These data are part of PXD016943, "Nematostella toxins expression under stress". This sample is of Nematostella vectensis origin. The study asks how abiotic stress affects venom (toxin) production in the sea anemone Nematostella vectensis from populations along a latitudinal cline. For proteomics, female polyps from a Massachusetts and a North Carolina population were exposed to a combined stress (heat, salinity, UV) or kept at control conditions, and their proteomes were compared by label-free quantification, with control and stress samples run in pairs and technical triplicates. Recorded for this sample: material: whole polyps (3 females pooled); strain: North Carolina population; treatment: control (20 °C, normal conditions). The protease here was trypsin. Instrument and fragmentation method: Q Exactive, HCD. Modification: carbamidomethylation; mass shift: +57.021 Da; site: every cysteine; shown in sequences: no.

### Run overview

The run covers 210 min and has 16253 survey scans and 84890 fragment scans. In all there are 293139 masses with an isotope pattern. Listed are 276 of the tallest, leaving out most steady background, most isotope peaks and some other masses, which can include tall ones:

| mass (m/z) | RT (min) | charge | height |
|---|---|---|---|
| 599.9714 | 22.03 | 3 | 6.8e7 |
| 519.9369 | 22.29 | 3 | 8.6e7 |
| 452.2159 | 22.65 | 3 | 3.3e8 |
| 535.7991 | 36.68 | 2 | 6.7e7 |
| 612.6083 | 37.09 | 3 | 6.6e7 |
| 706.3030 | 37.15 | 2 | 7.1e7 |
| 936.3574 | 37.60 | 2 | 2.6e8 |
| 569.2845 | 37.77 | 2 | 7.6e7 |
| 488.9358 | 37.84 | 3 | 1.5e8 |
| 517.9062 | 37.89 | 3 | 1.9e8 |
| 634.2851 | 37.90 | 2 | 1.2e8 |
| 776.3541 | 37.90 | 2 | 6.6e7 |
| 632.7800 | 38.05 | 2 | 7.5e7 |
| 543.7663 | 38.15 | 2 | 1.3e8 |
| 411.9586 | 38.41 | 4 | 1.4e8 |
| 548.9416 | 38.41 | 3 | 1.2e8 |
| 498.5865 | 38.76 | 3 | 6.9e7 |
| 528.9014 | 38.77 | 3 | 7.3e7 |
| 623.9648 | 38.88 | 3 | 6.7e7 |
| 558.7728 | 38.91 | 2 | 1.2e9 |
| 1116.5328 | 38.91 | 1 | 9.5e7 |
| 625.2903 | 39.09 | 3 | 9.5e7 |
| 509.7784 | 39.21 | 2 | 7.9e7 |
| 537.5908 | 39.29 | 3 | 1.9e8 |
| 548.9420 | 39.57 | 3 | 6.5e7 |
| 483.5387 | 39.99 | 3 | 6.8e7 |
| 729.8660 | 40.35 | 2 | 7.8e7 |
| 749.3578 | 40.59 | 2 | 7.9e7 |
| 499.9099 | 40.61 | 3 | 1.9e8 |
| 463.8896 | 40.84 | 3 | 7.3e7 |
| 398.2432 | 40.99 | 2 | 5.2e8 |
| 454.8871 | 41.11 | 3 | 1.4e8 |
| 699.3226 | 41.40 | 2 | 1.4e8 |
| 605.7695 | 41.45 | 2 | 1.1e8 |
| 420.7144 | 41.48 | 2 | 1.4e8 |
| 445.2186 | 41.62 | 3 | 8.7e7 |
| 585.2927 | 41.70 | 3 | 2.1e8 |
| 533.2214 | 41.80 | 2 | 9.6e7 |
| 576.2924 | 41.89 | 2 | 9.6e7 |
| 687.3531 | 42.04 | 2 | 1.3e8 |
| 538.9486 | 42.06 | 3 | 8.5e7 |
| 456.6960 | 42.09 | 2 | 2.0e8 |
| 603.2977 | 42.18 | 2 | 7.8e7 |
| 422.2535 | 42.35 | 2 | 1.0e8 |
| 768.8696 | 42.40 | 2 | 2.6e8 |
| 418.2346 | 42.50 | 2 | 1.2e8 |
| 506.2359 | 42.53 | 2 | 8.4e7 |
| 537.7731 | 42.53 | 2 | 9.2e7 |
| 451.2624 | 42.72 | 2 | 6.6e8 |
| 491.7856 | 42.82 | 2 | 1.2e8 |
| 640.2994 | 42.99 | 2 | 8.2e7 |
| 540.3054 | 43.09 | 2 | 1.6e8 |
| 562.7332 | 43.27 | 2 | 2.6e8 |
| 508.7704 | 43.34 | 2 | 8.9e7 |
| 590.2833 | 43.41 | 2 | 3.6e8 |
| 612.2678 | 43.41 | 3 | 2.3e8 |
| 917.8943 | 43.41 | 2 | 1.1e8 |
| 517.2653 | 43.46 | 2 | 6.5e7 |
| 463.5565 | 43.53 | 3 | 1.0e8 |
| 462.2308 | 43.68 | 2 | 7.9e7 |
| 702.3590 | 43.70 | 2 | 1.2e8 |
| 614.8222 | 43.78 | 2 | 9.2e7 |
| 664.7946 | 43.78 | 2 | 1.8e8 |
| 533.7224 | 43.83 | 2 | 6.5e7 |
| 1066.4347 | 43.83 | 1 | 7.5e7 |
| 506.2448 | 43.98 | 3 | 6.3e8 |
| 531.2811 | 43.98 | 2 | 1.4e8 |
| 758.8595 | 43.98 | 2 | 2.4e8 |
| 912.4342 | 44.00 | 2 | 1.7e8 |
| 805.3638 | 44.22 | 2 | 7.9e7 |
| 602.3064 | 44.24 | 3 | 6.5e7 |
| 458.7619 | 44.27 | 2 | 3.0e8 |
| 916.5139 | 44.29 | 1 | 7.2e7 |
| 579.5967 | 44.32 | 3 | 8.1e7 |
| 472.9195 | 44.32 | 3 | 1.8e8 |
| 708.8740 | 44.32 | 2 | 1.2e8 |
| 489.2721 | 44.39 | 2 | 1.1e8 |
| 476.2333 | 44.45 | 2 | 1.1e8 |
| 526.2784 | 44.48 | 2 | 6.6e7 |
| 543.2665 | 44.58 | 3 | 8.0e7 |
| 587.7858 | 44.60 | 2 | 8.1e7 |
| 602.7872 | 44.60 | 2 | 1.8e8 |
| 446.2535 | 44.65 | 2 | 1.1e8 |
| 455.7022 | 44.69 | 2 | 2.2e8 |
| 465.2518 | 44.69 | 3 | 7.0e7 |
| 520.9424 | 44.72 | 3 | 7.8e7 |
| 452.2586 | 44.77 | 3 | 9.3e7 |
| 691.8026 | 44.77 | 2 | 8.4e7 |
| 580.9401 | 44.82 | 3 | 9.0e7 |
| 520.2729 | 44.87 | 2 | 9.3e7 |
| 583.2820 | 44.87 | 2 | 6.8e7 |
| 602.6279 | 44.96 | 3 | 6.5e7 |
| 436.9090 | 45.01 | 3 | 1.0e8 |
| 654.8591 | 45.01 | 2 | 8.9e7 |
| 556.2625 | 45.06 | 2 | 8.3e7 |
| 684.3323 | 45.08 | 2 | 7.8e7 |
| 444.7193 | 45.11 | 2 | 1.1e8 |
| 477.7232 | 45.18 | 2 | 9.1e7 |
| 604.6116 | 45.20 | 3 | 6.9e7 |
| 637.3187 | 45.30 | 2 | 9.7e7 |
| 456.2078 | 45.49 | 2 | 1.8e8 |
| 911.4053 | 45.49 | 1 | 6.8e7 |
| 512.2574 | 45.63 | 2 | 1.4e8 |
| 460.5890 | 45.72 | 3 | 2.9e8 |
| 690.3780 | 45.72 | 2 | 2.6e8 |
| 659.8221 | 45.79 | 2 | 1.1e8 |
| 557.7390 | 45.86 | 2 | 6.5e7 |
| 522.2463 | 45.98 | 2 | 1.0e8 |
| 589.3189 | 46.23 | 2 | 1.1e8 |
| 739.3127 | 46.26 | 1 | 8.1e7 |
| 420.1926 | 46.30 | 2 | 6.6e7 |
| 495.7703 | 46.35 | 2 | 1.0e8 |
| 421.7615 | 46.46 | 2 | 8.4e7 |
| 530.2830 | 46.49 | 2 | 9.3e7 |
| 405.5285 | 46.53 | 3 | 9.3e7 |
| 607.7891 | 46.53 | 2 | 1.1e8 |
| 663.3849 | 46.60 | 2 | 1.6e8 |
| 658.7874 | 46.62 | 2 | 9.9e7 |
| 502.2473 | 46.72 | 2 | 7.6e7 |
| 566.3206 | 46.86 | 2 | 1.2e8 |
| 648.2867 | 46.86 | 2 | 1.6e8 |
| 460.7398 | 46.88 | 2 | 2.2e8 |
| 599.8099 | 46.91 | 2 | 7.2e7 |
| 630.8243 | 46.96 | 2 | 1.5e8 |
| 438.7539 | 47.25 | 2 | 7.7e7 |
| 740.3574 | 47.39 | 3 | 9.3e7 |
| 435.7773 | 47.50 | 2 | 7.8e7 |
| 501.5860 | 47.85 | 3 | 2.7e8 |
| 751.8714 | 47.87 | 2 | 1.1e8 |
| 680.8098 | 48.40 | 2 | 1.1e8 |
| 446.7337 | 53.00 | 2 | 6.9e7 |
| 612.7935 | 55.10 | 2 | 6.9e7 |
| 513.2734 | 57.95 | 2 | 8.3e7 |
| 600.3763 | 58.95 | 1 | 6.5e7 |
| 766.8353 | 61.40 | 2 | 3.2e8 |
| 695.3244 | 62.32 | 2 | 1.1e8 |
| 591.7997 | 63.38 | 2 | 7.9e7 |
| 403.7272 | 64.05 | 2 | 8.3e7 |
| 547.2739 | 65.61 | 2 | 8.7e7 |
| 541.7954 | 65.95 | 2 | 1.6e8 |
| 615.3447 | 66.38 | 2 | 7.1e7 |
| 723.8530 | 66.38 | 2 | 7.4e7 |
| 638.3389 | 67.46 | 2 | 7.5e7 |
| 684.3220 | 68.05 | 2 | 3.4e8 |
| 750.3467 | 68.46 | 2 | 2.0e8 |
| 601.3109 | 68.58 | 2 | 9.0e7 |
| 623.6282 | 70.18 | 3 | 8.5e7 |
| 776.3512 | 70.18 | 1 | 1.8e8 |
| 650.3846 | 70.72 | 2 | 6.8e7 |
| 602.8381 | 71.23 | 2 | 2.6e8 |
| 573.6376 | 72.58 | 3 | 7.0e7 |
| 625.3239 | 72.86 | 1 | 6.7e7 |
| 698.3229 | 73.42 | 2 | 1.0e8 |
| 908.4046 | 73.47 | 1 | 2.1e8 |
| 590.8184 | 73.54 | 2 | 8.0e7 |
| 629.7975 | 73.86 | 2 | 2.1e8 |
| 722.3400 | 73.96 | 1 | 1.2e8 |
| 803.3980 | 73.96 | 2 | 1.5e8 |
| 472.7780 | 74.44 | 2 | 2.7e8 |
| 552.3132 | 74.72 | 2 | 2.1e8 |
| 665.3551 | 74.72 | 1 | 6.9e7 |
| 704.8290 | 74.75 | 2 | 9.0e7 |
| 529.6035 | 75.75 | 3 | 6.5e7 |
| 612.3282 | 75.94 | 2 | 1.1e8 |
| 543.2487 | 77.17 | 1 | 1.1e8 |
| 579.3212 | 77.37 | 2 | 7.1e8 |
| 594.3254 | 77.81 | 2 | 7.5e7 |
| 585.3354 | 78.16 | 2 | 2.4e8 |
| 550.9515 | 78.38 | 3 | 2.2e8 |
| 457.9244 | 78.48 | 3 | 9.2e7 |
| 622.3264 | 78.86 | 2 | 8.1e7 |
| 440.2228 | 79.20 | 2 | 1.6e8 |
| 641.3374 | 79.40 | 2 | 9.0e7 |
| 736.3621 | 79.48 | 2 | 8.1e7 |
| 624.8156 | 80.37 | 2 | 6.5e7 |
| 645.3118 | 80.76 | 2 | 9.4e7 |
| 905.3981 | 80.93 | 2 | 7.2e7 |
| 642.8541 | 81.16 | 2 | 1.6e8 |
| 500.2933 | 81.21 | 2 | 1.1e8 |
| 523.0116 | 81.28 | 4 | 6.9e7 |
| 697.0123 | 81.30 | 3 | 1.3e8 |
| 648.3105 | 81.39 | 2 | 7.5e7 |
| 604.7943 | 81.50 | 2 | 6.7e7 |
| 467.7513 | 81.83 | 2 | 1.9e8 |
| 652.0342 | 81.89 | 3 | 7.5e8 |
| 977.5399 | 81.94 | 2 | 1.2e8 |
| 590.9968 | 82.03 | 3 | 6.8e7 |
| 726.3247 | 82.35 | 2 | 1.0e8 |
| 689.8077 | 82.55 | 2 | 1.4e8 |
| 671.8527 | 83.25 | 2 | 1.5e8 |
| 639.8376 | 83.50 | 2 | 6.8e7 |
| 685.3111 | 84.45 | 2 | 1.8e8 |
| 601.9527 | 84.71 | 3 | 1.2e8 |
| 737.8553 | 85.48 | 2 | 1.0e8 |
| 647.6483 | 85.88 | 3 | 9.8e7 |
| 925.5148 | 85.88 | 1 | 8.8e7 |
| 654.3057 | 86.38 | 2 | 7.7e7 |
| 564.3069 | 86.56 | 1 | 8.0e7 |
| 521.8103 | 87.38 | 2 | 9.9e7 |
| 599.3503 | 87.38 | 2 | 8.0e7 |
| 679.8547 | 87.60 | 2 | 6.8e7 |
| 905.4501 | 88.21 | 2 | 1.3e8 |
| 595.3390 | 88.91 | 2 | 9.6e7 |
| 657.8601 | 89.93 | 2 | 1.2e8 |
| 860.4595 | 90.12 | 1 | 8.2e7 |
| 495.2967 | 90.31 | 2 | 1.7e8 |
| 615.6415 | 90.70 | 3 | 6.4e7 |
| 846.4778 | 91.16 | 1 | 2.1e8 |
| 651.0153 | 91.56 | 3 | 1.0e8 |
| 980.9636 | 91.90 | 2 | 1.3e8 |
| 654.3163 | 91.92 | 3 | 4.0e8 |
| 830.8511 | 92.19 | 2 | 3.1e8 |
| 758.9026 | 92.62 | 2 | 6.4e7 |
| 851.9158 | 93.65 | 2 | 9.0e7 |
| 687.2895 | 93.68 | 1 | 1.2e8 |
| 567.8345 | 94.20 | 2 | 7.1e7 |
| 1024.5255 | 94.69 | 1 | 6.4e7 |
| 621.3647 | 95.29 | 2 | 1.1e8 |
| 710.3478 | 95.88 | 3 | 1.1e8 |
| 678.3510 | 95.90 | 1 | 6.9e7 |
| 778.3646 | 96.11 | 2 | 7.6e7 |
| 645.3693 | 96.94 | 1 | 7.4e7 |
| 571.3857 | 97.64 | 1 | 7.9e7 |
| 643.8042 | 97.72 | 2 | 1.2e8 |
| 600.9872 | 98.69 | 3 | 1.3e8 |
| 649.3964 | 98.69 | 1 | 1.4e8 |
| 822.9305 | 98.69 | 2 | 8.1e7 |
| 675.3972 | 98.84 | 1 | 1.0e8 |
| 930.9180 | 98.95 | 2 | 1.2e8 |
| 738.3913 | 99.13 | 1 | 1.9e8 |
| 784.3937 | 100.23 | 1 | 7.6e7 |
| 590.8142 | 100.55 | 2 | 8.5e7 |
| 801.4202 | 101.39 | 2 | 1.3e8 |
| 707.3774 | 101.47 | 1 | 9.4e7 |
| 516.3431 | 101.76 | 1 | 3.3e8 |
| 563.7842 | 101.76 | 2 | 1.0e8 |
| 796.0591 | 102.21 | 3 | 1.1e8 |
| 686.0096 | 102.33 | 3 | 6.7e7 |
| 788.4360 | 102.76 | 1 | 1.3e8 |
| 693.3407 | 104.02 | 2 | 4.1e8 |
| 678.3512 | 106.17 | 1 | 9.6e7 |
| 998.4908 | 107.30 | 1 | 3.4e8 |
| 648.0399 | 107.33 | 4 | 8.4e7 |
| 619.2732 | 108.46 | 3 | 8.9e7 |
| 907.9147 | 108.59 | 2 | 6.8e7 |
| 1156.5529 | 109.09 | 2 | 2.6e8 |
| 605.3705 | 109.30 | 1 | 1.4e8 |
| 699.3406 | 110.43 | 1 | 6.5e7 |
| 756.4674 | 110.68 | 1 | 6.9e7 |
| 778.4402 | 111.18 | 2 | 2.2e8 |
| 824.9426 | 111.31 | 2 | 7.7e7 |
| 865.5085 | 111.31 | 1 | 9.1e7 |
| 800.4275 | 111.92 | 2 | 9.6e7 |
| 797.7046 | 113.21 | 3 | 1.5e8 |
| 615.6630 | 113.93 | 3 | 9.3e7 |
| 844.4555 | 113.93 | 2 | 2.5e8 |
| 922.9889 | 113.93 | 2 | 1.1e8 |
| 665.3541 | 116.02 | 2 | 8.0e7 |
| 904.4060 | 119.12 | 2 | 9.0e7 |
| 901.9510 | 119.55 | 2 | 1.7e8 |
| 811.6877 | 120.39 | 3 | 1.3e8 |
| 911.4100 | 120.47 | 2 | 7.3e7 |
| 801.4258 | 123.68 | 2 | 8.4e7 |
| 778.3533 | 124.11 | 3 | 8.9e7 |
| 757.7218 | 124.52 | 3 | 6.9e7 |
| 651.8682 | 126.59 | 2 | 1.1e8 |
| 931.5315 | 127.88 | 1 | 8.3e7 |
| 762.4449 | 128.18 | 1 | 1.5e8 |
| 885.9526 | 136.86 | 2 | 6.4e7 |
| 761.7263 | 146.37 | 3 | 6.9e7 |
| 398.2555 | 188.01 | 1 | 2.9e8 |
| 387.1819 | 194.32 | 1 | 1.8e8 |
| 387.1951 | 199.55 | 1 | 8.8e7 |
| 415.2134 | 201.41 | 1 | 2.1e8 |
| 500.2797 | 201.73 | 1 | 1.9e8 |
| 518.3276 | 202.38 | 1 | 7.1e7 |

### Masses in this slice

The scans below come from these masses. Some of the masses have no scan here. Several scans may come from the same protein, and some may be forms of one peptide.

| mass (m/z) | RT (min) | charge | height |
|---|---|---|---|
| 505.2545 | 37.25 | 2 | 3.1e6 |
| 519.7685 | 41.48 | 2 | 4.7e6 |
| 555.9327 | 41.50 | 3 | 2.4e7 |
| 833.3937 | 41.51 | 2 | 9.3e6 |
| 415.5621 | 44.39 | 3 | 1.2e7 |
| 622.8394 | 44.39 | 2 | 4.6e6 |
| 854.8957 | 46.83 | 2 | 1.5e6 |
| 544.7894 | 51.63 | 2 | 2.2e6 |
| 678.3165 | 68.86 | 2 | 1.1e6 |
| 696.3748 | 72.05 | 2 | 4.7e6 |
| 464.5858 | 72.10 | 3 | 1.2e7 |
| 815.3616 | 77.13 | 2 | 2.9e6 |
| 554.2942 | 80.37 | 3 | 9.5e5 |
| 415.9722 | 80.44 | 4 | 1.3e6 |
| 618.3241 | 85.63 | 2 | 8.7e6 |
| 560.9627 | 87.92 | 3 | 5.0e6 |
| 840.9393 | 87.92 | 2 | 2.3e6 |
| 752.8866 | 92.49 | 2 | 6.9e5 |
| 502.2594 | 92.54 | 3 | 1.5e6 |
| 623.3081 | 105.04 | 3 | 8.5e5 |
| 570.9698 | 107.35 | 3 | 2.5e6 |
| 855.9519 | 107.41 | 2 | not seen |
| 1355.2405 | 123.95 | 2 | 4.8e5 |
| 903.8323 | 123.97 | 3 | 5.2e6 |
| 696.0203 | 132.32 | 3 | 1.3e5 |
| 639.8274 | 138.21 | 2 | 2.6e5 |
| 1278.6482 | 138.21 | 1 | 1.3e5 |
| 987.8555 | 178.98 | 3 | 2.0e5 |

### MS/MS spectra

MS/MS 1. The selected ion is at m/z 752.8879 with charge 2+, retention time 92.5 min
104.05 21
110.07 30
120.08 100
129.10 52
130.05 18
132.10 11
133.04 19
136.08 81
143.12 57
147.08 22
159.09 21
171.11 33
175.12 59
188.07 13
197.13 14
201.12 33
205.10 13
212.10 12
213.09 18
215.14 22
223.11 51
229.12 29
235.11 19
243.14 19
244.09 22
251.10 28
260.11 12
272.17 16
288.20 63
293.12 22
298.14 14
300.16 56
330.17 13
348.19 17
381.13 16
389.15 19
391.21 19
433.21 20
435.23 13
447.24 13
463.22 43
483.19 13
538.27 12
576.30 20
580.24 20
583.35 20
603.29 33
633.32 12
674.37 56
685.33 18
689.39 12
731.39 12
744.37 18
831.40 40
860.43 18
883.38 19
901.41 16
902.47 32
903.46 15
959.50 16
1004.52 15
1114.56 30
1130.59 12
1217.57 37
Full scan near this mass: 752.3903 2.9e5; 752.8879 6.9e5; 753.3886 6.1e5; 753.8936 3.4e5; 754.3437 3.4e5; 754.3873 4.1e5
Best hit: FSRPDIDAWELR
Match probability: 99%
Protein: Cytochrome c oxidase subunit 5A, mitochondrial (NEMVEDRAFT_v1g175253, A7SX99)
Fragment assignments:
120.08 imm(F)
288.20 y2
175.12 y1
300.16 int IDA
674.37 y5
831.40 b7
1217.57 b10
603.29 b5
902.47 y7
1114.56 y9
159.09 imm(W)
391.21 b3
235.11 b2
744.37 parent-17^2

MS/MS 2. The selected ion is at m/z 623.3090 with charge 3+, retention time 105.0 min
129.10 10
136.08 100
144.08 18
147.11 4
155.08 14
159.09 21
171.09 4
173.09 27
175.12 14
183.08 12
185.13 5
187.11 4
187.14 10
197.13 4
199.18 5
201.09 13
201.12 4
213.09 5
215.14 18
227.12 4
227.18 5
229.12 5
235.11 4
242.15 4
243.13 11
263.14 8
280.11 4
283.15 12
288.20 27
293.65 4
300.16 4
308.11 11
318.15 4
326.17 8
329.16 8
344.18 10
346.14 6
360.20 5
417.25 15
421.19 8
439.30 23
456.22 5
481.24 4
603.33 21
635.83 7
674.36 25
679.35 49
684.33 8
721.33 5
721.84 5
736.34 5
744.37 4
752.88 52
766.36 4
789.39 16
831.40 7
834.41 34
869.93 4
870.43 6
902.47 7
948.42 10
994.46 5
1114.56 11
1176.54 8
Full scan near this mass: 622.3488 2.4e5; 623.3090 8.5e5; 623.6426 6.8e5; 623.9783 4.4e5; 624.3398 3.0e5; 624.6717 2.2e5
Relative to scan 1, the neutral mass is about 363.14 Da heavier. The peaks in common include scan 1's y1, y2, y5, y7 and y9.
Best hit: EAYFSRPDIDAWELR
Match probability: 99%
Protein: Cytochrome c oxidase subunit 5A, mitochondrial (NEMVEDRAFT_v1g175253, A7SX99)
Fragment assignments:
136.08 imm(Y)
752.88 y12^2
679.35 y11^2
834.41 y13^2
173.09 a2
288.20 y2
674.36 y5
159.09 imm(W)
603.33 y4
215.14 int EL-28
789.39 y6
417.25 y3
175.12 y1
201.09 b2
183.08 b2-18
243.13 int EL
1114.56 y9
948.42 b8-18
326.17 int PDI
1176.54 b10-18
635.83 y10^2
902.47 y7
346.14 b3-18
870.43 y14^2 iso1
456.22 int SRPD
213.09 int PD
229.12 int DI
736.34 b6-18
869.93 y14^2
293.65 y4-17^2
201.12 int DI-28
744.37 y12-17^2
300.16 int IDA
235.11 int AY

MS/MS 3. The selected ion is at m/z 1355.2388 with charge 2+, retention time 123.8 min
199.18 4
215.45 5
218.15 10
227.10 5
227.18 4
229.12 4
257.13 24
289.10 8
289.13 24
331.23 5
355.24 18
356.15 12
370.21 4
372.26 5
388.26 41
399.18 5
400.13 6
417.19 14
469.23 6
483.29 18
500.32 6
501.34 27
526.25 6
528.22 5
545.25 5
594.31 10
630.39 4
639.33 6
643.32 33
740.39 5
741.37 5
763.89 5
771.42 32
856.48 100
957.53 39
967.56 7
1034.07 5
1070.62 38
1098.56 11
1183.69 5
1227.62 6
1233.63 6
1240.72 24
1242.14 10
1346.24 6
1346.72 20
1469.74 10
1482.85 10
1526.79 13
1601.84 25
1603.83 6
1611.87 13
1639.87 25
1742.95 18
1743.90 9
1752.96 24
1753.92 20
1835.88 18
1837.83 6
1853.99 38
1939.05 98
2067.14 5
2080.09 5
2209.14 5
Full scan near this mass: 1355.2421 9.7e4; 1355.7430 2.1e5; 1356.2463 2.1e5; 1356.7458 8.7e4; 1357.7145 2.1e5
Best hit: ILQQCKPVMEELGILTPEELGLAK
Match probability: 99%
Protein: Cytochrome c oxidase subunit 5A, mitochondrial (NEMVEDRAFT_v1g175253, A7SX99)
Fragment assignments:
856.48 y8
1939.05 y18
388.26 y4
957.53 y9
1070.62 y10
1853.99 b16
643.32 b5
771.42 b6
501.34 y5
1639.87 b14
1752.96 b15
257.13 int QQ
289.13 int CK
1240.72 y12
1346.72 parent-17^2
1742.95 y16
355.24 b3
483.29 b4
417.19 int QCK
1611.87 y15
1526.79 b13
356.15 int PEE
1098.56 b9
218.15 y2
1482.85 y14
1469.74 b12
1242.14 y22^2
289.10 int QC
1346.24 parent-18^2
1227.62 b10
1233.63 y22-17^2
639.33 int PEELGL
469.23 int PEEL
526.25 int PEELG
545.25 int QQCK
2080.09 b18
1183.69 y11
763.89 b13^2
331.23 y3
1034.07 y19^2
227.10 int PE
2209.14 b19
2067.14 y19
370.21 int LQQ
630.39 y6
227.18 b2
199.18 a2

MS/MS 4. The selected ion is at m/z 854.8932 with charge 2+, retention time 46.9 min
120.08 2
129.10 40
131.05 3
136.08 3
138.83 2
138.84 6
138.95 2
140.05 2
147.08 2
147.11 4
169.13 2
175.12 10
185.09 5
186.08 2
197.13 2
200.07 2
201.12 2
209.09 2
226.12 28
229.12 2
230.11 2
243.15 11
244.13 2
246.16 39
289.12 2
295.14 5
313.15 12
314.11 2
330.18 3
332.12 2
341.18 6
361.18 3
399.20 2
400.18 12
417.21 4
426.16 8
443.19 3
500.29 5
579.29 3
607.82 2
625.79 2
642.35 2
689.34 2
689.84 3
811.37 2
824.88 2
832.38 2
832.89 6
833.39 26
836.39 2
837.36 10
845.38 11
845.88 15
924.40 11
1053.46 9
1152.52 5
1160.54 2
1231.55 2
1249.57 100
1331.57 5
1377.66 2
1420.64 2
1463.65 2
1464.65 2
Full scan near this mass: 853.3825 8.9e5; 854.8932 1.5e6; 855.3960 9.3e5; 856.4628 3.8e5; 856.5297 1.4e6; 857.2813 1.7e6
Best hit: (carb)-SSNKPVESEEAFDAR
Match probability: 80%
Protein: Cytochrome c oxidase subunit 5A, mitochondrial (NEMVEDRAFT_v1g175253, A7SX99), if the peptide is right
Fragment assignments:
1249.57 y11
246.16 y2
845.88 parent-18^2
243.15 int NK
924.40 y8
175.12 y1
1053.46 y9
1331.57 b12-17
1152.52 y10
131.05 b1
443.19 b4-17
330.18 int SNK
579.29 y5
361.18 y3
689.84 y12^2 iso1
689.34 y12^2
197.13 int PV
1464.65 b13 iso1
1463.65 b13
201.12 int VE-28
1231.55 y11-18
169.13 int PV-28
314.11 b3-18
229.12 int VE
200.07 b2-18
332.12 b3
1377.66 y12
120.08 imm(F)

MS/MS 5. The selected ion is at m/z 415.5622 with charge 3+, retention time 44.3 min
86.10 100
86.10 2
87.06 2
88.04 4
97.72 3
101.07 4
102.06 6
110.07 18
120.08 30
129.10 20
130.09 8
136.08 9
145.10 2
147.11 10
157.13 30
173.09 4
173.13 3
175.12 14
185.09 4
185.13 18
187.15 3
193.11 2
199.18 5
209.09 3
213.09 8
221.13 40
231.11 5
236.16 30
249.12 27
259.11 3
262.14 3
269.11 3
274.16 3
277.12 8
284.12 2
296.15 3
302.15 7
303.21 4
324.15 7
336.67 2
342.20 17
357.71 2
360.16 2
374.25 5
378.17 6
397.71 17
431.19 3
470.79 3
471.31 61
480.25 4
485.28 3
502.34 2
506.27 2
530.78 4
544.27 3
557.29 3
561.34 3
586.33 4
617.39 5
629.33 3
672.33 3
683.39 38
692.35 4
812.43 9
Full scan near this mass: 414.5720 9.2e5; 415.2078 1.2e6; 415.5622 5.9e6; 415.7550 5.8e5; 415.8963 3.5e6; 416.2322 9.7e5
Best hit: LATFEPDPAKR
Match probability: 99%
Protein: EF-hand domain-containing protein (NEMVEDRAFT_v1g131227, A7STK5)
Fragment assignments:
86.10 imm(L/I)
471.31 y4
221.13 int TF-28
683.39 y6
157.13 a2
120.08 imm(F)
236.16 y4^2
249.12 int TF
185.13 b2
397.71 y7-18^2
342.20 y6^2
175.12 y1
812.43 y7
213.09 int PD
277.12 int FE
378.17 int TFE
102.06 imm(E)
374.25 y3
231.11 int TF-18
530.78 y9^2
586.33 y5
303.21 y2
480.25 y8^2
173.09 int AT
185.09 int PD-28
88.04 imm(D)
544.27 b5-18
557.29 y10-18^2
259.11 int FE-18
284.12 int DPA
360.16 int TFE-18
145.10 int AT-28

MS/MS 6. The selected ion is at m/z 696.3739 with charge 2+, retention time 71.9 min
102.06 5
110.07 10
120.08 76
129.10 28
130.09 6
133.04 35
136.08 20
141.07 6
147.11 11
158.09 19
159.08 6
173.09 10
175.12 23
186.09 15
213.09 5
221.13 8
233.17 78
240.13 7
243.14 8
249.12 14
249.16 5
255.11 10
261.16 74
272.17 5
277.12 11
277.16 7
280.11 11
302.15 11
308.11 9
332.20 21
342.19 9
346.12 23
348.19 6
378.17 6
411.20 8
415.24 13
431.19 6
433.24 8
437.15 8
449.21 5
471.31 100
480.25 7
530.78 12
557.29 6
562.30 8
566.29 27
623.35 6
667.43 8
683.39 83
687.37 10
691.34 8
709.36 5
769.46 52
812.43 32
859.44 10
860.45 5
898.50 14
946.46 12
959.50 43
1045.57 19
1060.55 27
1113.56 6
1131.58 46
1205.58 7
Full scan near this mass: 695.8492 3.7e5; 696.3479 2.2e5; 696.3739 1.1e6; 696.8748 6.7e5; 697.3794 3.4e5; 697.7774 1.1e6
Relative to scan 5, this peptide measures about 147.07 Da heavier. Shared peaks include that scan's y1, y4, y6, y6^2, y7, y8^2 and y9^2. Shifted by that mass: scan 5's b2 to 332.20 (b3 here).
Best hit: FLATFEPDPAKR
Match probability: 99%
Protein: EF-hand domain-containing protein (NEMVEDRAFT_v1g131227, A7STK5)
Fragment assignments:
471.31 y4
683.39 y6
233.17 a2
120.08 imm(F)
261.16 b2
1131.58 y10
959.50 y8
812.43 y7
566.29 y10^2
1060.55 y9
175.12 y1
332.20 b3
158.09 y1-17
249.12 int TF
415.24 b4-18
530.78 y9^2
277.12 int FE
173.09 int AT
687.37 parent-18^2
342.19 y6^2
221.13 int TF-28
691.34 b6-18
433.24 b4
480.25 y8^2
557.29 y10-18^2
449.21 int ATFE
709.36 b6
102.06 imm(E)
213.09 int PD

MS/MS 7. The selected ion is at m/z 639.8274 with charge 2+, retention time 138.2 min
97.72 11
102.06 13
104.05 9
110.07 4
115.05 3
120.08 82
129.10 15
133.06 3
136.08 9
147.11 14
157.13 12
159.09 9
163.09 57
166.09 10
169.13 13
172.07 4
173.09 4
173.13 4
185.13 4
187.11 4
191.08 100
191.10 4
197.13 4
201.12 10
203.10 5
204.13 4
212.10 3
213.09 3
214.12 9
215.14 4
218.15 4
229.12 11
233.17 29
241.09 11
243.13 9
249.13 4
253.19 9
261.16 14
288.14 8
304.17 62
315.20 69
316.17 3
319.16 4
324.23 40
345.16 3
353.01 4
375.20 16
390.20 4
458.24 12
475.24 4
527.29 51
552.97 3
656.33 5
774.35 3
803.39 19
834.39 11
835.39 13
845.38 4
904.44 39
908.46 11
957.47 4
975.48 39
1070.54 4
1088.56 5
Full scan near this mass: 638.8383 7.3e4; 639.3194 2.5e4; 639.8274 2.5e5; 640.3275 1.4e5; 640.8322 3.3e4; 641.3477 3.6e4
Best hit: (carb)-FLATFEPDPAK
Match probability: 85%
Protein: EF-hand domain-containing protein (NEMVEDRAFT_v1g131227, A7STK5)
Fragment assignments:
191.08 b1
120.08 imm(F)
315.20 y3
304.17 b2
163.09 a1
527.29 y5
904.44 y8
975.48 y9
803.39 y7
375.20 b3
129.10 y1-18
147.11 y1
102.06 imm(E)
458.24 b4-18
157.13 int LA-28
201.12 y2-17
656.33 y6
1088.56 y10
957.47 y9-18
249.13 int TF
185.13 int LA
173.09 int AT
218.15 y2
213.09 int PD

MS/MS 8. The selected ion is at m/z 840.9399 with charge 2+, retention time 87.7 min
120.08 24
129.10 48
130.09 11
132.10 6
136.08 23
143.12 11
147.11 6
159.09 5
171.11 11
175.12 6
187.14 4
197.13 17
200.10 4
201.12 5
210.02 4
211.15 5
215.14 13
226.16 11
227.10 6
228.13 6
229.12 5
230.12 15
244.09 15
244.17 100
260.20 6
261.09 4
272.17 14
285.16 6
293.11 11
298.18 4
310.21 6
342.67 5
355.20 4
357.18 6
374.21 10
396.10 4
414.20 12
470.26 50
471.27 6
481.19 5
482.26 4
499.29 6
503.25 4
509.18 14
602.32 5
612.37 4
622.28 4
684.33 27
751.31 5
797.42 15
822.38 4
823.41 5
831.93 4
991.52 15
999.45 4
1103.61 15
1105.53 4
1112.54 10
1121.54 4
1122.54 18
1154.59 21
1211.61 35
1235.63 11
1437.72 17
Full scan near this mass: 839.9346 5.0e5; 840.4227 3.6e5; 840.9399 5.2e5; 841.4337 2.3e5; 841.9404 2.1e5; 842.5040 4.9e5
Best hit: GLNELYGHDLVPEPK
Match probability: 99%
Protein: Cytochrome c oxidase subunit 5A, mitochondrial (NEMVEDRAFT_v1g175253, A7SX99)
Fragment assignments:
244.17 y2
470.26 y4
129.10 y1-18
1211.61 b11
136.08 imm(Y)
1154.59 y10
197.13 int VP
1437.72 b13
991.52 y9
244.09 int NE
414.20 b4
171.11 b2
143.12 a2
130.09 y1-17
226.16 y2-18
1112.54 b10
228.13 int LN
310.21 int LVP
147.11 y1
227.10 int PE
357.18 int LNE
285.16 b3
201.12 int DL-28
229.12 int DL
355.20 y3-18
999.45 b9
831.93 parent-18^2

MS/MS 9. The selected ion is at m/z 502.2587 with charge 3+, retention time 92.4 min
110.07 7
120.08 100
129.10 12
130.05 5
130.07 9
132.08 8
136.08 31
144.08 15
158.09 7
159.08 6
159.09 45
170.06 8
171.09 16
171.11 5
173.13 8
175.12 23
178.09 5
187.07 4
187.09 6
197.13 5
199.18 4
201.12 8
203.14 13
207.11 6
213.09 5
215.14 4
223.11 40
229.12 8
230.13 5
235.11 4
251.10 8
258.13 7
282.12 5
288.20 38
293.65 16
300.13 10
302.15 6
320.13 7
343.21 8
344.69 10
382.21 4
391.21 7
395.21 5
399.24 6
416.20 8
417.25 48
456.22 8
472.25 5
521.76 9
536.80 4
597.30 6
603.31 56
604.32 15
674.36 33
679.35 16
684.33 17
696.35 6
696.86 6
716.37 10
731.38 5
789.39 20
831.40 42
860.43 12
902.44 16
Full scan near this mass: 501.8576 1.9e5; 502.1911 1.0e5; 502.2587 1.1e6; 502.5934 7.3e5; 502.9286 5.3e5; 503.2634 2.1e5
The same neutral mass as scan 1, at another charge and at about the same time. Shared peaks include scan 1's b2, b3, b7, y1, y2 and y5.
Best hit: FSRPDIDAWELR
Match probability: 99%
Protein: Cytochrome c oxidase subunit 5A, mitochondrial (NEMVEDRAFT_v1g175253, A7SX99)
Fragment assignments:
120.08 imm(F)
417.25 y3
159.09 imm(W)
831.40 b7
288.20 y2
674.36 y5
175.12 y1
789.39 y6
902.44 b8
293.65 y4-17^2
679.35 y11^2
716.37 b6
456.22 int SRPD
201.12 int DI-28
416.20 b7^2
229.12 int DI
158.09 y1-17
391.21 b3
258.13 int AW
399.24 y3-18
159.08 int DA-28
302.15 b5^2
207.11 a2
213.09 int PD
230.13 int AW-28
187.07 int DA
235.11 b2

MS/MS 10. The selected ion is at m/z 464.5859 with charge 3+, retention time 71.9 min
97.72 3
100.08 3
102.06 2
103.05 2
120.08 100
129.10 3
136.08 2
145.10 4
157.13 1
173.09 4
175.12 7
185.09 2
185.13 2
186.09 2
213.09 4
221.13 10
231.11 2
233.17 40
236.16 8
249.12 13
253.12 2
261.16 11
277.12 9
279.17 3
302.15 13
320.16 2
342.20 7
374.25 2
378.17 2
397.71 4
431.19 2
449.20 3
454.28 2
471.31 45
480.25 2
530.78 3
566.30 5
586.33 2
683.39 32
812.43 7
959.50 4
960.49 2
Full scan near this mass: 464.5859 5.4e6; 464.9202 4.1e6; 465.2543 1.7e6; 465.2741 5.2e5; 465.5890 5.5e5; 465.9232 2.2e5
The same neutral mass as scan 6, in a different charge state and at about the same time. Recurring here: that scan's y4, y6, y6^2, y7, y8, y8^2, y9^2 and y10^2.
Best hit: FLATFEPDPAKR
Match probability: 99%
Protein: EF-hand domain-containing protein (NEMVEDRAFT_v1g131227, A7STK5)
Fragment assignments:
120.08 imm(F)
471.31 y4
233.17 a2
683.39 y6
302.15 int ATF-18
249.12 int TF
261.16 b2
221.13 int TF-28
277.12 int FE
236.16 y4^2
342.20 y6^2
175.12 y1
812.43 y7
566.30 y10^2
397.71 y7-18^2
959.50 y8
173.09 int AT
145.10 int AT-28
213.09 int PD
530.78 y9^2
449.20 int ATFE
102.06 imm(E)
378.17 int TFE
480.25 y8^2
374.25 y3
454.28 y4-17
320.16 int ATF
231.11 int TF-18
586.33 y5
185.13 int LA
185.09 int PD-28
157.13 int LA-28

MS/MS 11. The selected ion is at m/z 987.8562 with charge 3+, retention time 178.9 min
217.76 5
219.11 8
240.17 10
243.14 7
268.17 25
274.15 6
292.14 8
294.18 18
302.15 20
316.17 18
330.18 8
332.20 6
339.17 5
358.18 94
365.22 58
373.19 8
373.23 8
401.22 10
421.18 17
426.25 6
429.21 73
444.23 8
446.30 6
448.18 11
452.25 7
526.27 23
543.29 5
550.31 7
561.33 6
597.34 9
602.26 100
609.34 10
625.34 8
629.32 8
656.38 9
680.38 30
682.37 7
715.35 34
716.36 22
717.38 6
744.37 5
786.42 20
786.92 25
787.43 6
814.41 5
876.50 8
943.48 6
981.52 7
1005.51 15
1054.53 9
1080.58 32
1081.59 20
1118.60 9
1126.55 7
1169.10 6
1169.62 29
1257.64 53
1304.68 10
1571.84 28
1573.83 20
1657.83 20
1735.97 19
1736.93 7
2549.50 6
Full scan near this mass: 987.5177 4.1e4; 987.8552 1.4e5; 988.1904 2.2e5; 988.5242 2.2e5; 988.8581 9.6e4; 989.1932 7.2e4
Best hit: LLCGADLLESFAVPGLWLDSDIESIVK as its M+1 isotope
Match probability: 60%
Protein: Nicotinamide-nucleotide adenylyltransferase (NEMVEDRAFT_v1g159188, A7RIM0), if the peptide is right
Fragment assignments:
1571.84 y14
786.92 y14^2 iso1
786.42 y14^2
1005.51 y9
1304.68 y11
1118.60 y10
1054.53 b10-18
444.23 b4
981.52 parent-18^3
446.30 y4

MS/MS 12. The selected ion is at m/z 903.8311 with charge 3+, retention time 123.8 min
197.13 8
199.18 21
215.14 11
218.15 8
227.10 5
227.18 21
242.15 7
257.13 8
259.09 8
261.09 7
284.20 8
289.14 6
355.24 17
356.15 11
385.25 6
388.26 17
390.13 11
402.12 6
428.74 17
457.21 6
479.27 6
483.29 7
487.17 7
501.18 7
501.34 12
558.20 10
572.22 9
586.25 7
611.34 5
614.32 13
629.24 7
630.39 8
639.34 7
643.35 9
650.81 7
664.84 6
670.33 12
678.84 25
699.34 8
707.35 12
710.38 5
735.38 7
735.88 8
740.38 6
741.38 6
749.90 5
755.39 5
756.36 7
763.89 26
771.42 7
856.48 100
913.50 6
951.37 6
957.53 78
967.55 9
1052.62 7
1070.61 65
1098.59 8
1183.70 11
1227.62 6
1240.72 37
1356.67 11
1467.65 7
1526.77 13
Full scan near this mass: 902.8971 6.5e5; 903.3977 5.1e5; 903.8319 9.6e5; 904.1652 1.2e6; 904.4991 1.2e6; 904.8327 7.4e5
Same neutral mass as scan 3, at another charge and at about the same time. The peaks in common include that scan's y4, y5, y6, y8, y9, y10, y11 and y12.
Best hit: ILQQCKPVMEELGILTPEELGLAK
Match probability: 99%
Protein: Cytochrome c oxidase subunit 5A, mitochondrial (NEMVEDRAFT_v1g175253, A7SX99)
Fragment assignments:
856.48 y8
957.53 y9
1070.61 y10
1240.72 y12
763.89 b13^2
678.84 b11^2
227.18 b2
199.18 a2
355.24 b3
388.26 y4
428.74 y8^2
1526.77 b13
614.32 b10^2
670.33 b11-17^2
501.34 y5
356.15 int PEE
390.13 int MEE
1183.70 y11
215.14 int LT
1356.67 b11
967.55 b8
284.20 int LGI
257.13 int QQ
218.15 y2
197.13 int PV
735.88 b12^2 iso1
630.39 y6
699.34 int PVMEEL
1098.59 b9
259.09 int EE
261.09 int ME
483.29 b4
735.38 b12^2
771.42 b6
242.15 int LQ
639.34 int PEELGL
586.25 int PVMEE
479.27 y9^2
1227.62 b10
457.21 int PVME
385.25 int GILT
289.14 int CK
227.10 int PE

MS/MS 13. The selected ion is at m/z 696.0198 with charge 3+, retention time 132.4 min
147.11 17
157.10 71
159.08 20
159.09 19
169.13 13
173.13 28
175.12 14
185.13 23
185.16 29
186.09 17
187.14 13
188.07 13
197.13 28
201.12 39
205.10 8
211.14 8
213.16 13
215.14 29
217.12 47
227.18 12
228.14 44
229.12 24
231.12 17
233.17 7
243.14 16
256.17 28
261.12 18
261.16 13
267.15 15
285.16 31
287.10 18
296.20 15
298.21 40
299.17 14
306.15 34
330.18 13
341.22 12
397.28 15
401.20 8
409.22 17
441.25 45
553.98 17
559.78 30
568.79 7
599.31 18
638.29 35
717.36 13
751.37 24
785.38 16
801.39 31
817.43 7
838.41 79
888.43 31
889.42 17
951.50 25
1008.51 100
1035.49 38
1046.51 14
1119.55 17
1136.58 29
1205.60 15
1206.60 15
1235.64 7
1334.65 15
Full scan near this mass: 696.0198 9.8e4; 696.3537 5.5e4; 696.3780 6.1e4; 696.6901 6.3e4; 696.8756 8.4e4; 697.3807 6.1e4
Best hit: TGFFTVVEGIFSPAHDAYK
Match probability: 99%
Protein: Nicotinamide-nucleotide adenylyltransferase (NEMVEDRAFT_v1g159188, A7RIM0)
Fragment assignments:
1035.49 y9
306.15 b3
888.43 y8
801.39 y7
159.08 b2
147.11 y1
1334.65 y12
1206.60 y11 iso1
1205.60 y11
717.36 y13^2
401.20 y7^2

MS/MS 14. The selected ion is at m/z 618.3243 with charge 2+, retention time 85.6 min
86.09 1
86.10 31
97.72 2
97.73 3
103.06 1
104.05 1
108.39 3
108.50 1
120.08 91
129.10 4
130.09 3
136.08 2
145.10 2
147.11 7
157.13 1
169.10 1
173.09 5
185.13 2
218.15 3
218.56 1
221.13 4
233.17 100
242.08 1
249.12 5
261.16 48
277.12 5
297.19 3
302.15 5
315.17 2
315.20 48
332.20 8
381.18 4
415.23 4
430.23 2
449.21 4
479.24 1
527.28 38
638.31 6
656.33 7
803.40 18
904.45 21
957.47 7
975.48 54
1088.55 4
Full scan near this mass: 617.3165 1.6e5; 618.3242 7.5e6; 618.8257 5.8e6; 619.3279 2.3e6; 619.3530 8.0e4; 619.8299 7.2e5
Against scan 7, the neutral mass is about 43.01 Da lighter. Shared peaks include scan 7's y1, y2, y3, y5, y6, y7, y8 and y9. Moved by the same mass: scan 7's b2 to 261.16, b3 to 332.20.
Best hit: FLATFEPDPAK
Match probability: 99%
Protein: EF-hand domain-containing protein (NEMVEDRAFT_v1g131227, A7STK5)
Fragment assignments:
233.17 a2
120.08 imm(F)
975.48 y9
315.20 y3
261.16 b2
527.28 y5
86.10 imm(L/I)
904.45 y8
803.40 y7
332.20 b3
147.11 y1
957.47 y9-18
656.33 y6
638.31 y6-18
277.12 int FE
249.12 int TF
173.09 int AT
381.18 int PDPA
449.21 int ATFE
221.13 int TF-28
129.10 y1-18
415.23 b4-18
297.19 y3-18
218.15 y2
130.09 y1-17
145.10 int AT-28
185.13 int LA
430.23 y4
169.10 int PA
479.24 y9-18^2
157.13 int LA-28

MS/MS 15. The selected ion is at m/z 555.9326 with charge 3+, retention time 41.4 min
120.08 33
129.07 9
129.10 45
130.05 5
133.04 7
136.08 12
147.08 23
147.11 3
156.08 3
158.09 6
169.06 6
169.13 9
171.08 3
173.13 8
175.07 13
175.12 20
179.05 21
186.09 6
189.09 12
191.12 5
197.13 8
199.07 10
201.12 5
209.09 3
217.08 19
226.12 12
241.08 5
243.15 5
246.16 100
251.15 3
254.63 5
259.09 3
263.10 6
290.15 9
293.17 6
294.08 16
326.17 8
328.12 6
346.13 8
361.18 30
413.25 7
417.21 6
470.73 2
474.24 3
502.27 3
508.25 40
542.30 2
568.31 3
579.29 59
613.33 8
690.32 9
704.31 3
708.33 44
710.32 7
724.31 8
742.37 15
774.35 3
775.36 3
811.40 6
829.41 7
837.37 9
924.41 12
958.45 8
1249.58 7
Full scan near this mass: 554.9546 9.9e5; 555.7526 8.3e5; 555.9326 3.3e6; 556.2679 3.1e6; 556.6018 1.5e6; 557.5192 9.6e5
Best hit: SSNKPVESEEAFDAR
Match probability: 99%
Protein: Cytochrome c oxidase subunit 5A, mitochondrial (NEMVEDRAFT_v1g175253, A7SX99)
Fragment assignments:
246.16 y2
579.29 y5
708.33 y6
508.25 y4
120.08 imm(F)
361.18 y3
147.08 a2
175.12 y1
217.08 int ES
742.37 b7
175.07 b2
924.41 y8
189.09 int ES-28
199.07 int ES-18
837.37 y7
169.13 int PV-28
290.15 y5^2
690.32 y6-18
958.45 b9
197.13 int PV
326.17 int PVE
346.13 int ESE
613.33 b6
1249.58 y11
829.41 b8
158.09 y1-17
811.40 b8-18
328.12 int ESE-18
263.10 int FD
417.21 b4
243.15 int NK
241.08 int EE-18
254.63 y4^2
259.09 int EE
470.73 b9-18^2

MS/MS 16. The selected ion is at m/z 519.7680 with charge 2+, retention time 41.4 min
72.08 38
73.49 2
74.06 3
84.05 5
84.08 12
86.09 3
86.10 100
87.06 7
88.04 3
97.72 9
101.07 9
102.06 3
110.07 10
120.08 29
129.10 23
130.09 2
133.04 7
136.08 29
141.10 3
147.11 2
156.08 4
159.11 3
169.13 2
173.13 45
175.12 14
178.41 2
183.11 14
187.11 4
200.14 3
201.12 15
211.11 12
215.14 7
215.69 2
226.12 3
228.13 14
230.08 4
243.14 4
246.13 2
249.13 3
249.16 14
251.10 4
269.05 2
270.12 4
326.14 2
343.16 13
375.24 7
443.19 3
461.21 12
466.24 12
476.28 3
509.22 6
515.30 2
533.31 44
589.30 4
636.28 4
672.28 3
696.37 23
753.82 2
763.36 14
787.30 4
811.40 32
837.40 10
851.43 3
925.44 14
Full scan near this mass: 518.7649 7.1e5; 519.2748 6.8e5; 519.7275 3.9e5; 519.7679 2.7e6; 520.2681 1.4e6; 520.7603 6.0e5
Best hit: LNDYGTTVR
Match probability: 99%
Protein: Cytochrome c oxidase subunit 5A, mitochondrial (NEMVEDRAFT_v1g175253, A7SX99)
Fragment assignments:
86.10 imm(L/I)
173.13 int TV-28
533.31 y5
72.08 imm(V)
811.40 y7
136.08 imm(Y)
696.37 y6
201.12 int TV
228.13 b2
925.44 y8
183.11 int TV-18
175.12 y1
343.16 b3
211.11 b2-17
375.24 y3
87.06 imm(N)
230.08 int ND
200.14 a2
74.06 imm(T)
476.28 y4
88.04 imm(D)
326.14 b3-17
515.30 y5-18

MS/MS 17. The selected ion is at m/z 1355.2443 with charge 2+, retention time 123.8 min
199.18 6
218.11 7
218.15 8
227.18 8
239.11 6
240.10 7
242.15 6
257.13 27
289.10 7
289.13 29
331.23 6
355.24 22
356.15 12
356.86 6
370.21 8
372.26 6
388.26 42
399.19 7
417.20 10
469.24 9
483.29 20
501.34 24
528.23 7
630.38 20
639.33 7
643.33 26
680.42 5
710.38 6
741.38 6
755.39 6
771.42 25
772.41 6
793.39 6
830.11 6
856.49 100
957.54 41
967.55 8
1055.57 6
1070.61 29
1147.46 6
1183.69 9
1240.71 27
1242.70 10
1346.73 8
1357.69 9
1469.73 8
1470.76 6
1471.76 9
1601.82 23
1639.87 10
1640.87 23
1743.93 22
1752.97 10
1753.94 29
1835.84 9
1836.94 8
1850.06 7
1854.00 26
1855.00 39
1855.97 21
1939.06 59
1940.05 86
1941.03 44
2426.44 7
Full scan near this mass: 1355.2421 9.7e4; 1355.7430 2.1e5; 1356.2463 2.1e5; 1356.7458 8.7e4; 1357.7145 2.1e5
The same neutral mass as scan 12, at another charge and at about the same time. Recurring here: that scan's y4, y5, y6, y8, y9, y10, y11 and y12.
Best hit: ILQQCKPVMEELGILTPEELGLAK
Match probability: 99%
Protein: Cytochrome c oxidase subunit 5A, mitochondrial (NEMVEDRAFT_v1g175253, A7SX99)
Fragment assignments:
856.49 y8
1940.05 y18 iso1
1939.06 y18
388.26 y4
957.54 y9
1855.00 b16 iso1
1070.61 y10
289.13 int CK
257.13 int QQ
1240.71 y12
643.33 b5
1854.00 b16
771.42 b6
501.34 y5
355.24 b3
630.38 y6
483.29 b4
356.15 int PEE
417.20 int QCK
1639.87 b14
1752.97 b15
1183.69 y11
1469.73 b12
1836.94 b16-17
218.15 y2
227.18 b2
1346.73 parent-17^2
370.21 int LQQ
967.55 b8
755.39 b13-17^2
199.18 a2
331.23 y3
242.15 int LQ

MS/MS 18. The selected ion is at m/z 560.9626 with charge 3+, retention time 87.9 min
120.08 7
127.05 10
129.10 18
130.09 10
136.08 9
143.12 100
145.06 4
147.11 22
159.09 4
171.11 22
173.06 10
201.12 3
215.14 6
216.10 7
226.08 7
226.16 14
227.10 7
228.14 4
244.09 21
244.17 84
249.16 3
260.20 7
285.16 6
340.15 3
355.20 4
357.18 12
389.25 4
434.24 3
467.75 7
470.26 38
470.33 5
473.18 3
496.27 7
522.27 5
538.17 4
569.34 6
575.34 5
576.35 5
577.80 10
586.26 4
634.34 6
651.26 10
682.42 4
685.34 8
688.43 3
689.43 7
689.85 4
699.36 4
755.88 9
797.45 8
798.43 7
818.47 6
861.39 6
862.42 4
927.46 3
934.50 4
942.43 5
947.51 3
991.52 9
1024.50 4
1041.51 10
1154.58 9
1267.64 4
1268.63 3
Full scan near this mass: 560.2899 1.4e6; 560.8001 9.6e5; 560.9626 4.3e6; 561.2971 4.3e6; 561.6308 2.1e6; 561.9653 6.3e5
The same neutral mass as scan 8, in a different charge state and at about the same time. The peaks in common include that scan's b2, b3, y1, y2, y4, y9 and y10.
Best hit: GLNELYGHDLVPEPK
Match probability: 99%
Protein: Cytochrome c oxidase subunit 5A, mitochondrial (NEMVEDRAFT_v1g175253, A7SX99)
Fragment assignments:
143.12 a2
244.17 y2
470.26 y4
147.11 y1
171.11 b2
244.09 int NE
129.10 y1-18
226.16 y2-18
357.18 int LNE
577.80 y10^2
130.09 y1-17
755.88 y13^2
1154.58 y10
136.08 imm(Y)
991.52 y9
797.45 y7
467.75 y8^2
496.27 y9^2
216.10 int NE-28
227.10 int PE
226.08 int NE-18
285.16 b3
634.34 y11^2
569.34 y5
682.42 y6
355.20 y3-18
934.50 y8
228.14 int LN
689.85 y12-18^2
473.18 int YGHD

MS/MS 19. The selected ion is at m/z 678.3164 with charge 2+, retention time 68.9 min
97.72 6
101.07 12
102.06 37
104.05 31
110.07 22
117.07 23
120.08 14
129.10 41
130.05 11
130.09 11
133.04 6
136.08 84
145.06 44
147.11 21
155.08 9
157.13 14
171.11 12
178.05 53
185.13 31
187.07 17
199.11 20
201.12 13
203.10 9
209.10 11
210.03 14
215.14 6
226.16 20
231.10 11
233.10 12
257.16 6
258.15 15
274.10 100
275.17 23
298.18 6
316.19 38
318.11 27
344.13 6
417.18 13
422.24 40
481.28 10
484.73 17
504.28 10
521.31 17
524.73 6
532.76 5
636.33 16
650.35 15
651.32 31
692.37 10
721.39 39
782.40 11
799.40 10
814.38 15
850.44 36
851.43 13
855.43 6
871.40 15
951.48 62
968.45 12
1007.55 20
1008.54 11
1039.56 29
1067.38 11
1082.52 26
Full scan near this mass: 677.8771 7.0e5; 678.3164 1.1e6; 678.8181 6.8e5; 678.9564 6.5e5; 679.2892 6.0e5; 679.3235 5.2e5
Best hit: SGEMTEAEVFQK
Match probability: 99%
Protein: EF-hand domain-containing protein (NEMVEDRAFT_v1g131227, A7STK5)
Fragment assignments:
274.10 b3
951.48 y8
145.06 b2
129.10 y1-18
422.24 y3
721.39 y6
102.06 imm(E)
850.44 y7
104.05 imm(M)
318.11 int GEM
1082.52 y9
117.07 a2
275.17 y2
147.11 y1
521.31 y4
258.15 y2-17
650.35 y5
120.08 imm(F)
101.07 imm(Q)
130.09 y1-17
504.28 y4-17
257.16 y2-18
532.76 y9-18^2

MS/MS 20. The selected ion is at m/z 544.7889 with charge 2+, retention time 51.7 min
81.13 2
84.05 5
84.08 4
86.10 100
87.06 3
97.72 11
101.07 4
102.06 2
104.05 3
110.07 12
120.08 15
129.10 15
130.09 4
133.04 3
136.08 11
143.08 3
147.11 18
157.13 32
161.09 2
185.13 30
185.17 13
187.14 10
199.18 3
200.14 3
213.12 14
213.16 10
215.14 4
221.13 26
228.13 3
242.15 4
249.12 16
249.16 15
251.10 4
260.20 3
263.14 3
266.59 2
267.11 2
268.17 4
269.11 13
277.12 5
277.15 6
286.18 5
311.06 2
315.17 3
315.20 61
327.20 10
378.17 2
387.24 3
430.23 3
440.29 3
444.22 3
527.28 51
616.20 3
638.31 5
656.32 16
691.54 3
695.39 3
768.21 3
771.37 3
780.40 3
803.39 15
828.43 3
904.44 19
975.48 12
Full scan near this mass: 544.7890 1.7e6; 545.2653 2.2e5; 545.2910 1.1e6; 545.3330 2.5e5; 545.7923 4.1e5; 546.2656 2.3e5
Relative to scan 14, this peptide measures about 147.07 Da lighter. Recurring here: scan 14's y1, y3, y4, y5, y6, y7, y8 and y9. Moved by the same mass: scan 14's b3 to 185.13 (b2 here).
Best hit: LATFEPDPAK
Match probability: 99%
Protein: EF-hand domain-containing protein (NEMVEDRAFT_v1g131227, A7STK5)
Fragment assignments:
86.10 imm(L/I)
315.20 y3
527.28 y5
157.13 a2
185.13 b2
221.13 int TF-28
904.44 y8
147.11 y1
249.12 int TF
656.32 y6
129.10 y1-18
803.39 y7
120.08 imm(F)
975.48 y9
638.31 y6-18
286.18 b3
277.12 int FE
84.05 imm(E-18)
84.08 imm(K-17)
130.09 y1-17
268.17 b3-18
430.23 y4
200.14 y2-18
102.06 imm(E)

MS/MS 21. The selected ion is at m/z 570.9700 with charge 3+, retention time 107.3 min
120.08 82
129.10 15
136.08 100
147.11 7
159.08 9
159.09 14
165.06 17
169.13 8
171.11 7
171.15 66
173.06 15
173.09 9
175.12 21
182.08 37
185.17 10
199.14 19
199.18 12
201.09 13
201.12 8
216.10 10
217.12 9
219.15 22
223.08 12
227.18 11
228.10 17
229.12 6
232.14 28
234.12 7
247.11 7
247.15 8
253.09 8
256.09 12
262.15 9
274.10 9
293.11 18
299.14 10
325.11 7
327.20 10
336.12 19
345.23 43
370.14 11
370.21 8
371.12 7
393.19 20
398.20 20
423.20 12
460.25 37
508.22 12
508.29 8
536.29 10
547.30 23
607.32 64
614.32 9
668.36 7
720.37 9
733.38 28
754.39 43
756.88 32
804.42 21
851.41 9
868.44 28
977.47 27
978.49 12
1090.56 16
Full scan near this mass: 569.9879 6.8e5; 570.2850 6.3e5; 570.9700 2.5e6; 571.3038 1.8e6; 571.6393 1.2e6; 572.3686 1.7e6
Best hit: VVGIDHIQELVDMSR
Match probability: 99%
Protein: Protein-L-isoaspartate O-methyltransferase (NEMVEDRAFT_v1g136839, A7SXL3)
Fragment assignments:
171.15 a2
756.88 y13^2
977.47 y8
175.12 y1
393.19 y3
199.14 b2
1090.56 y9
508.22 y4
614.32 y10^2
720.37 y6
262.15 y2

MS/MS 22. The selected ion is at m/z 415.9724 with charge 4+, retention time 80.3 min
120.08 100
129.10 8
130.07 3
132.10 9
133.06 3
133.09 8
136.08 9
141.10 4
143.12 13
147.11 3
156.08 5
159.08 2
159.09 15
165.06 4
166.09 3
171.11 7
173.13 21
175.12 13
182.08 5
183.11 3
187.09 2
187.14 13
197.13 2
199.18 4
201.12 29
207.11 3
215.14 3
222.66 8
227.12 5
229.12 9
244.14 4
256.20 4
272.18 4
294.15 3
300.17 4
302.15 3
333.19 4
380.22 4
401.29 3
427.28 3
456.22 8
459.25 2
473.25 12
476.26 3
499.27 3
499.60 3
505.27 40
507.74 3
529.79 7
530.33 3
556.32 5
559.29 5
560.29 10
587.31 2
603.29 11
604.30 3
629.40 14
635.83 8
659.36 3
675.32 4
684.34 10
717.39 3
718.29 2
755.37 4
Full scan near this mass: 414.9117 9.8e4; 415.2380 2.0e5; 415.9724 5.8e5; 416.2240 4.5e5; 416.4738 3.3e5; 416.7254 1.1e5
Best hit: FSRPDIDAWELRR
Match probability: 99%
Protein: Cytochrome c oxidase subunit 5A, mitochondrial (NEMVEDRAFT_v1g175253, A7SX99)
Fragment assignments:
120.08 imm(F)
505.27 y12^3
201.12 int DI-28
159.09 imm(W)
175.12 y1
473.25 y7^2
603.29 b5
229.12 int DI
222.66 y3^2
456.22 int SRPD
635.83 y10^2
529.79 y8^2
556.32 y4-17
380.22 y5^2
244.14 int SR
427.28 y3-17
302.15 b5^2
207.11 a2
476.26 y11^3
587.31 y9^2

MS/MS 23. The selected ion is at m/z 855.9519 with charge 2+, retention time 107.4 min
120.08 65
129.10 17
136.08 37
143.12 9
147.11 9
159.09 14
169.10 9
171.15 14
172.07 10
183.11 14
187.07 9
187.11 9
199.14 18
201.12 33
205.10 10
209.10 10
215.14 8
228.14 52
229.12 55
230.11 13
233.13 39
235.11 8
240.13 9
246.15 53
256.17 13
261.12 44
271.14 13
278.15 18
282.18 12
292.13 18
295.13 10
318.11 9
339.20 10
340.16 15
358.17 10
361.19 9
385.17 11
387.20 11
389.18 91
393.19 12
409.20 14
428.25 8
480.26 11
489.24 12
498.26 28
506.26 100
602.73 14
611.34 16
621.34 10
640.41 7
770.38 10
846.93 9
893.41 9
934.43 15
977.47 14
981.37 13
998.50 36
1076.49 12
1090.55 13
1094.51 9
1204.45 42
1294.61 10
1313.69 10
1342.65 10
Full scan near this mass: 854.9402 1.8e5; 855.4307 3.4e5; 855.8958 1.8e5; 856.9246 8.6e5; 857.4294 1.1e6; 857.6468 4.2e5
The same neutral mass as scan 21, at another charge and at about the same time. Shared peaks include scan 21's b2, y3, y8 and y9.
Best hit: VVGIDHIQELVDMSR
Match probability: 90%
Protein: Protein-L-isoaspartate O-methyltransferase (NEMVEDRAFT_v1g136839, A7SXL3)
Fragment assignments:
199.14 b2
977.47 y8
171.15 a2
1090.55 y9
256.17 b3
393.19 y3
489.24 y8^2
1342.65 y11
621.34 b6
846.93 parent-18^2

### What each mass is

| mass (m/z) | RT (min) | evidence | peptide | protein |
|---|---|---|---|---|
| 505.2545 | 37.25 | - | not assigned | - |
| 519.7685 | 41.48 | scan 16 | LNDYGTTVR | Cytochrome c oxidase subunit 5A, mitochondrial (A7SX99) |
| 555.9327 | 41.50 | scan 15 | SSNKPVESEEAFDAR | Cytochrome c oxidase subunit 5A, mitochondrial (A7SX99) |
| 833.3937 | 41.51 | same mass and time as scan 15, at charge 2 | SSNKPVESEEAFDAR | Cytochrome c oxidase subunit 5A, mitochondrial (A7SX99) |
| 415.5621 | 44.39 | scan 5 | LATFEPDPAKR | EF-hand domain-containing protein (A7STK5) |
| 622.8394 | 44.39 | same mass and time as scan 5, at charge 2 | LATFEPDPAKR | EF-hand domain-containing protein (A7STK5) |
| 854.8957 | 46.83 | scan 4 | (carb)-SSNKPVESEEAFDAR (uncertain) | Cytochrome c oxidase subunit 5A, mitochondrial (A7SX99), if the peptide is right |
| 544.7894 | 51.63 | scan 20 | LATFEPDPAK | EF-hand domain-containing protein (A7STK5) |
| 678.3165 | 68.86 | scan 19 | SGEMTEAEVFQK | EF-hand domain-containing protein (A7STK5) |
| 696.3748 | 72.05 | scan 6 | FLATFEPDPAKR | EF-hand domain-containing protein (A7STK5) |
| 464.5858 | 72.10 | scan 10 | FLATFEPDPAKR | EF-hand domain-containing protein (A7STK5) |
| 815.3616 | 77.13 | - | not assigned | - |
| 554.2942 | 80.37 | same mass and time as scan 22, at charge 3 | FSRPDIDAWELRR | Cytochrome c oxidase subunit 5A, mitochondrial (A7SX99) |
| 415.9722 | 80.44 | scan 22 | FSRPDIDAWELRR | Cytochrome c oxidase subunit 5A, mitochondrial (A7SX99) |
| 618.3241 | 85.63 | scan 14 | FLATFEPDPAK | EF-hand domain-containing protein (A7STK5) |
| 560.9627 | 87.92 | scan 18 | GLNELYGHDLVPEPK | Cytochrome c oxidase subunit 5A, mitochondrial (A7SX99) |
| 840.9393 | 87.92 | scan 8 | GLNELYGHDLVPEPK | Cytochrome c oxidase subunit 5A, mitochondrial (A7SX99) |
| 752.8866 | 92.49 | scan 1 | FSRPDIDAWELR | Cytochrome c oxidase subunit 5A, mitochondrial (A7SX99) |
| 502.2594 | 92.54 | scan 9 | FSRPDIDAWELR | Cytochrome c oxidase subunit 5A, mitochondrial (A7SX99) |
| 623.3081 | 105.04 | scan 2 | EAYFSRPDIDAWELR | Cytochrome c oxidase subunit 5A, mitochondrial (A7SX99) |
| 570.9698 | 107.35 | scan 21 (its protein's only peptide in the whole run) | VVGIDHIQELVDMSR | Protein-L-isoaspartate O-methyltransferase (A7SXL3) (rests on one peptide) |
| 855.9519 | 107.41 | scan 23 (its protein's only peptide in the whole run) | VVGIDHIQELVDMSR | Protein-L-isoaspartate O-methyltransferase (A7SXL3) (rests on one peptide) |
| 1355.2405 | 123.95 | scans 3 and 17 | ILQQCKPVMEELGILTPEELGLAK | Cytochrome c oxidase subunit 5A, mitochondrial (A7SX99) |
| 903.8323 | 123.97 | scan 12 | ILQQCKPVMEELGILTPEELGLAK | Cytochrome c oxidase subunit 5A, mitochondrial (A7SX99) |
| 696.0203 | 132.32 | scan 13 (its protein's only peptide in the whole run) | TGFFTVVEGIFSPAHDAYK | Nicotinamide-nucleotide adenylyltransferase (A7RIM0) (rests on one peptide) |
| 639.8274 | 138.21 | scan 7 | (carb)-FLATFEPDPAK | EF-hand domain-containing protein (A7STK5) |
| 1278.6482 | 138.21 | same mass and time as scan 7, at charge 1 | (carb)-FLATFEPDPAK | EF-hand domain-containing protein (A7STK5) |
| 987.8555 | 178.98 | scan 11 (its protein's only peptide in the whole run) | LLCGADLLESFAVPGLWLDSDIESIVK as its M+1 isotope (uncertain) | Nicotinamide-nucleotide adenylyltransferase (A7RIM0), if the peptide is right (rests on one peptide) |

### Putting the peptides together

- Scans 1, 2, 3, 8, 9, 12, 15, 16, 17, 18 and 22: 7 peptides of Cytochrome c oxidase subunit 5A, mitochondrial (NEMVEDRAFT_v1g175253, A7SX99). These scans cover residues 2-16, 18-48, 60-68 and 87-110 of its 110 residues. Scan 4 may belong here too.
- Scans 5, 6, 7, 10, 14, 19 and 20: 5 peptides of EF-hand domain-containing protein (NEMVEDRAFT_v1g131227, A7STK5). These scans cover residues 151-174 of its 192 residues.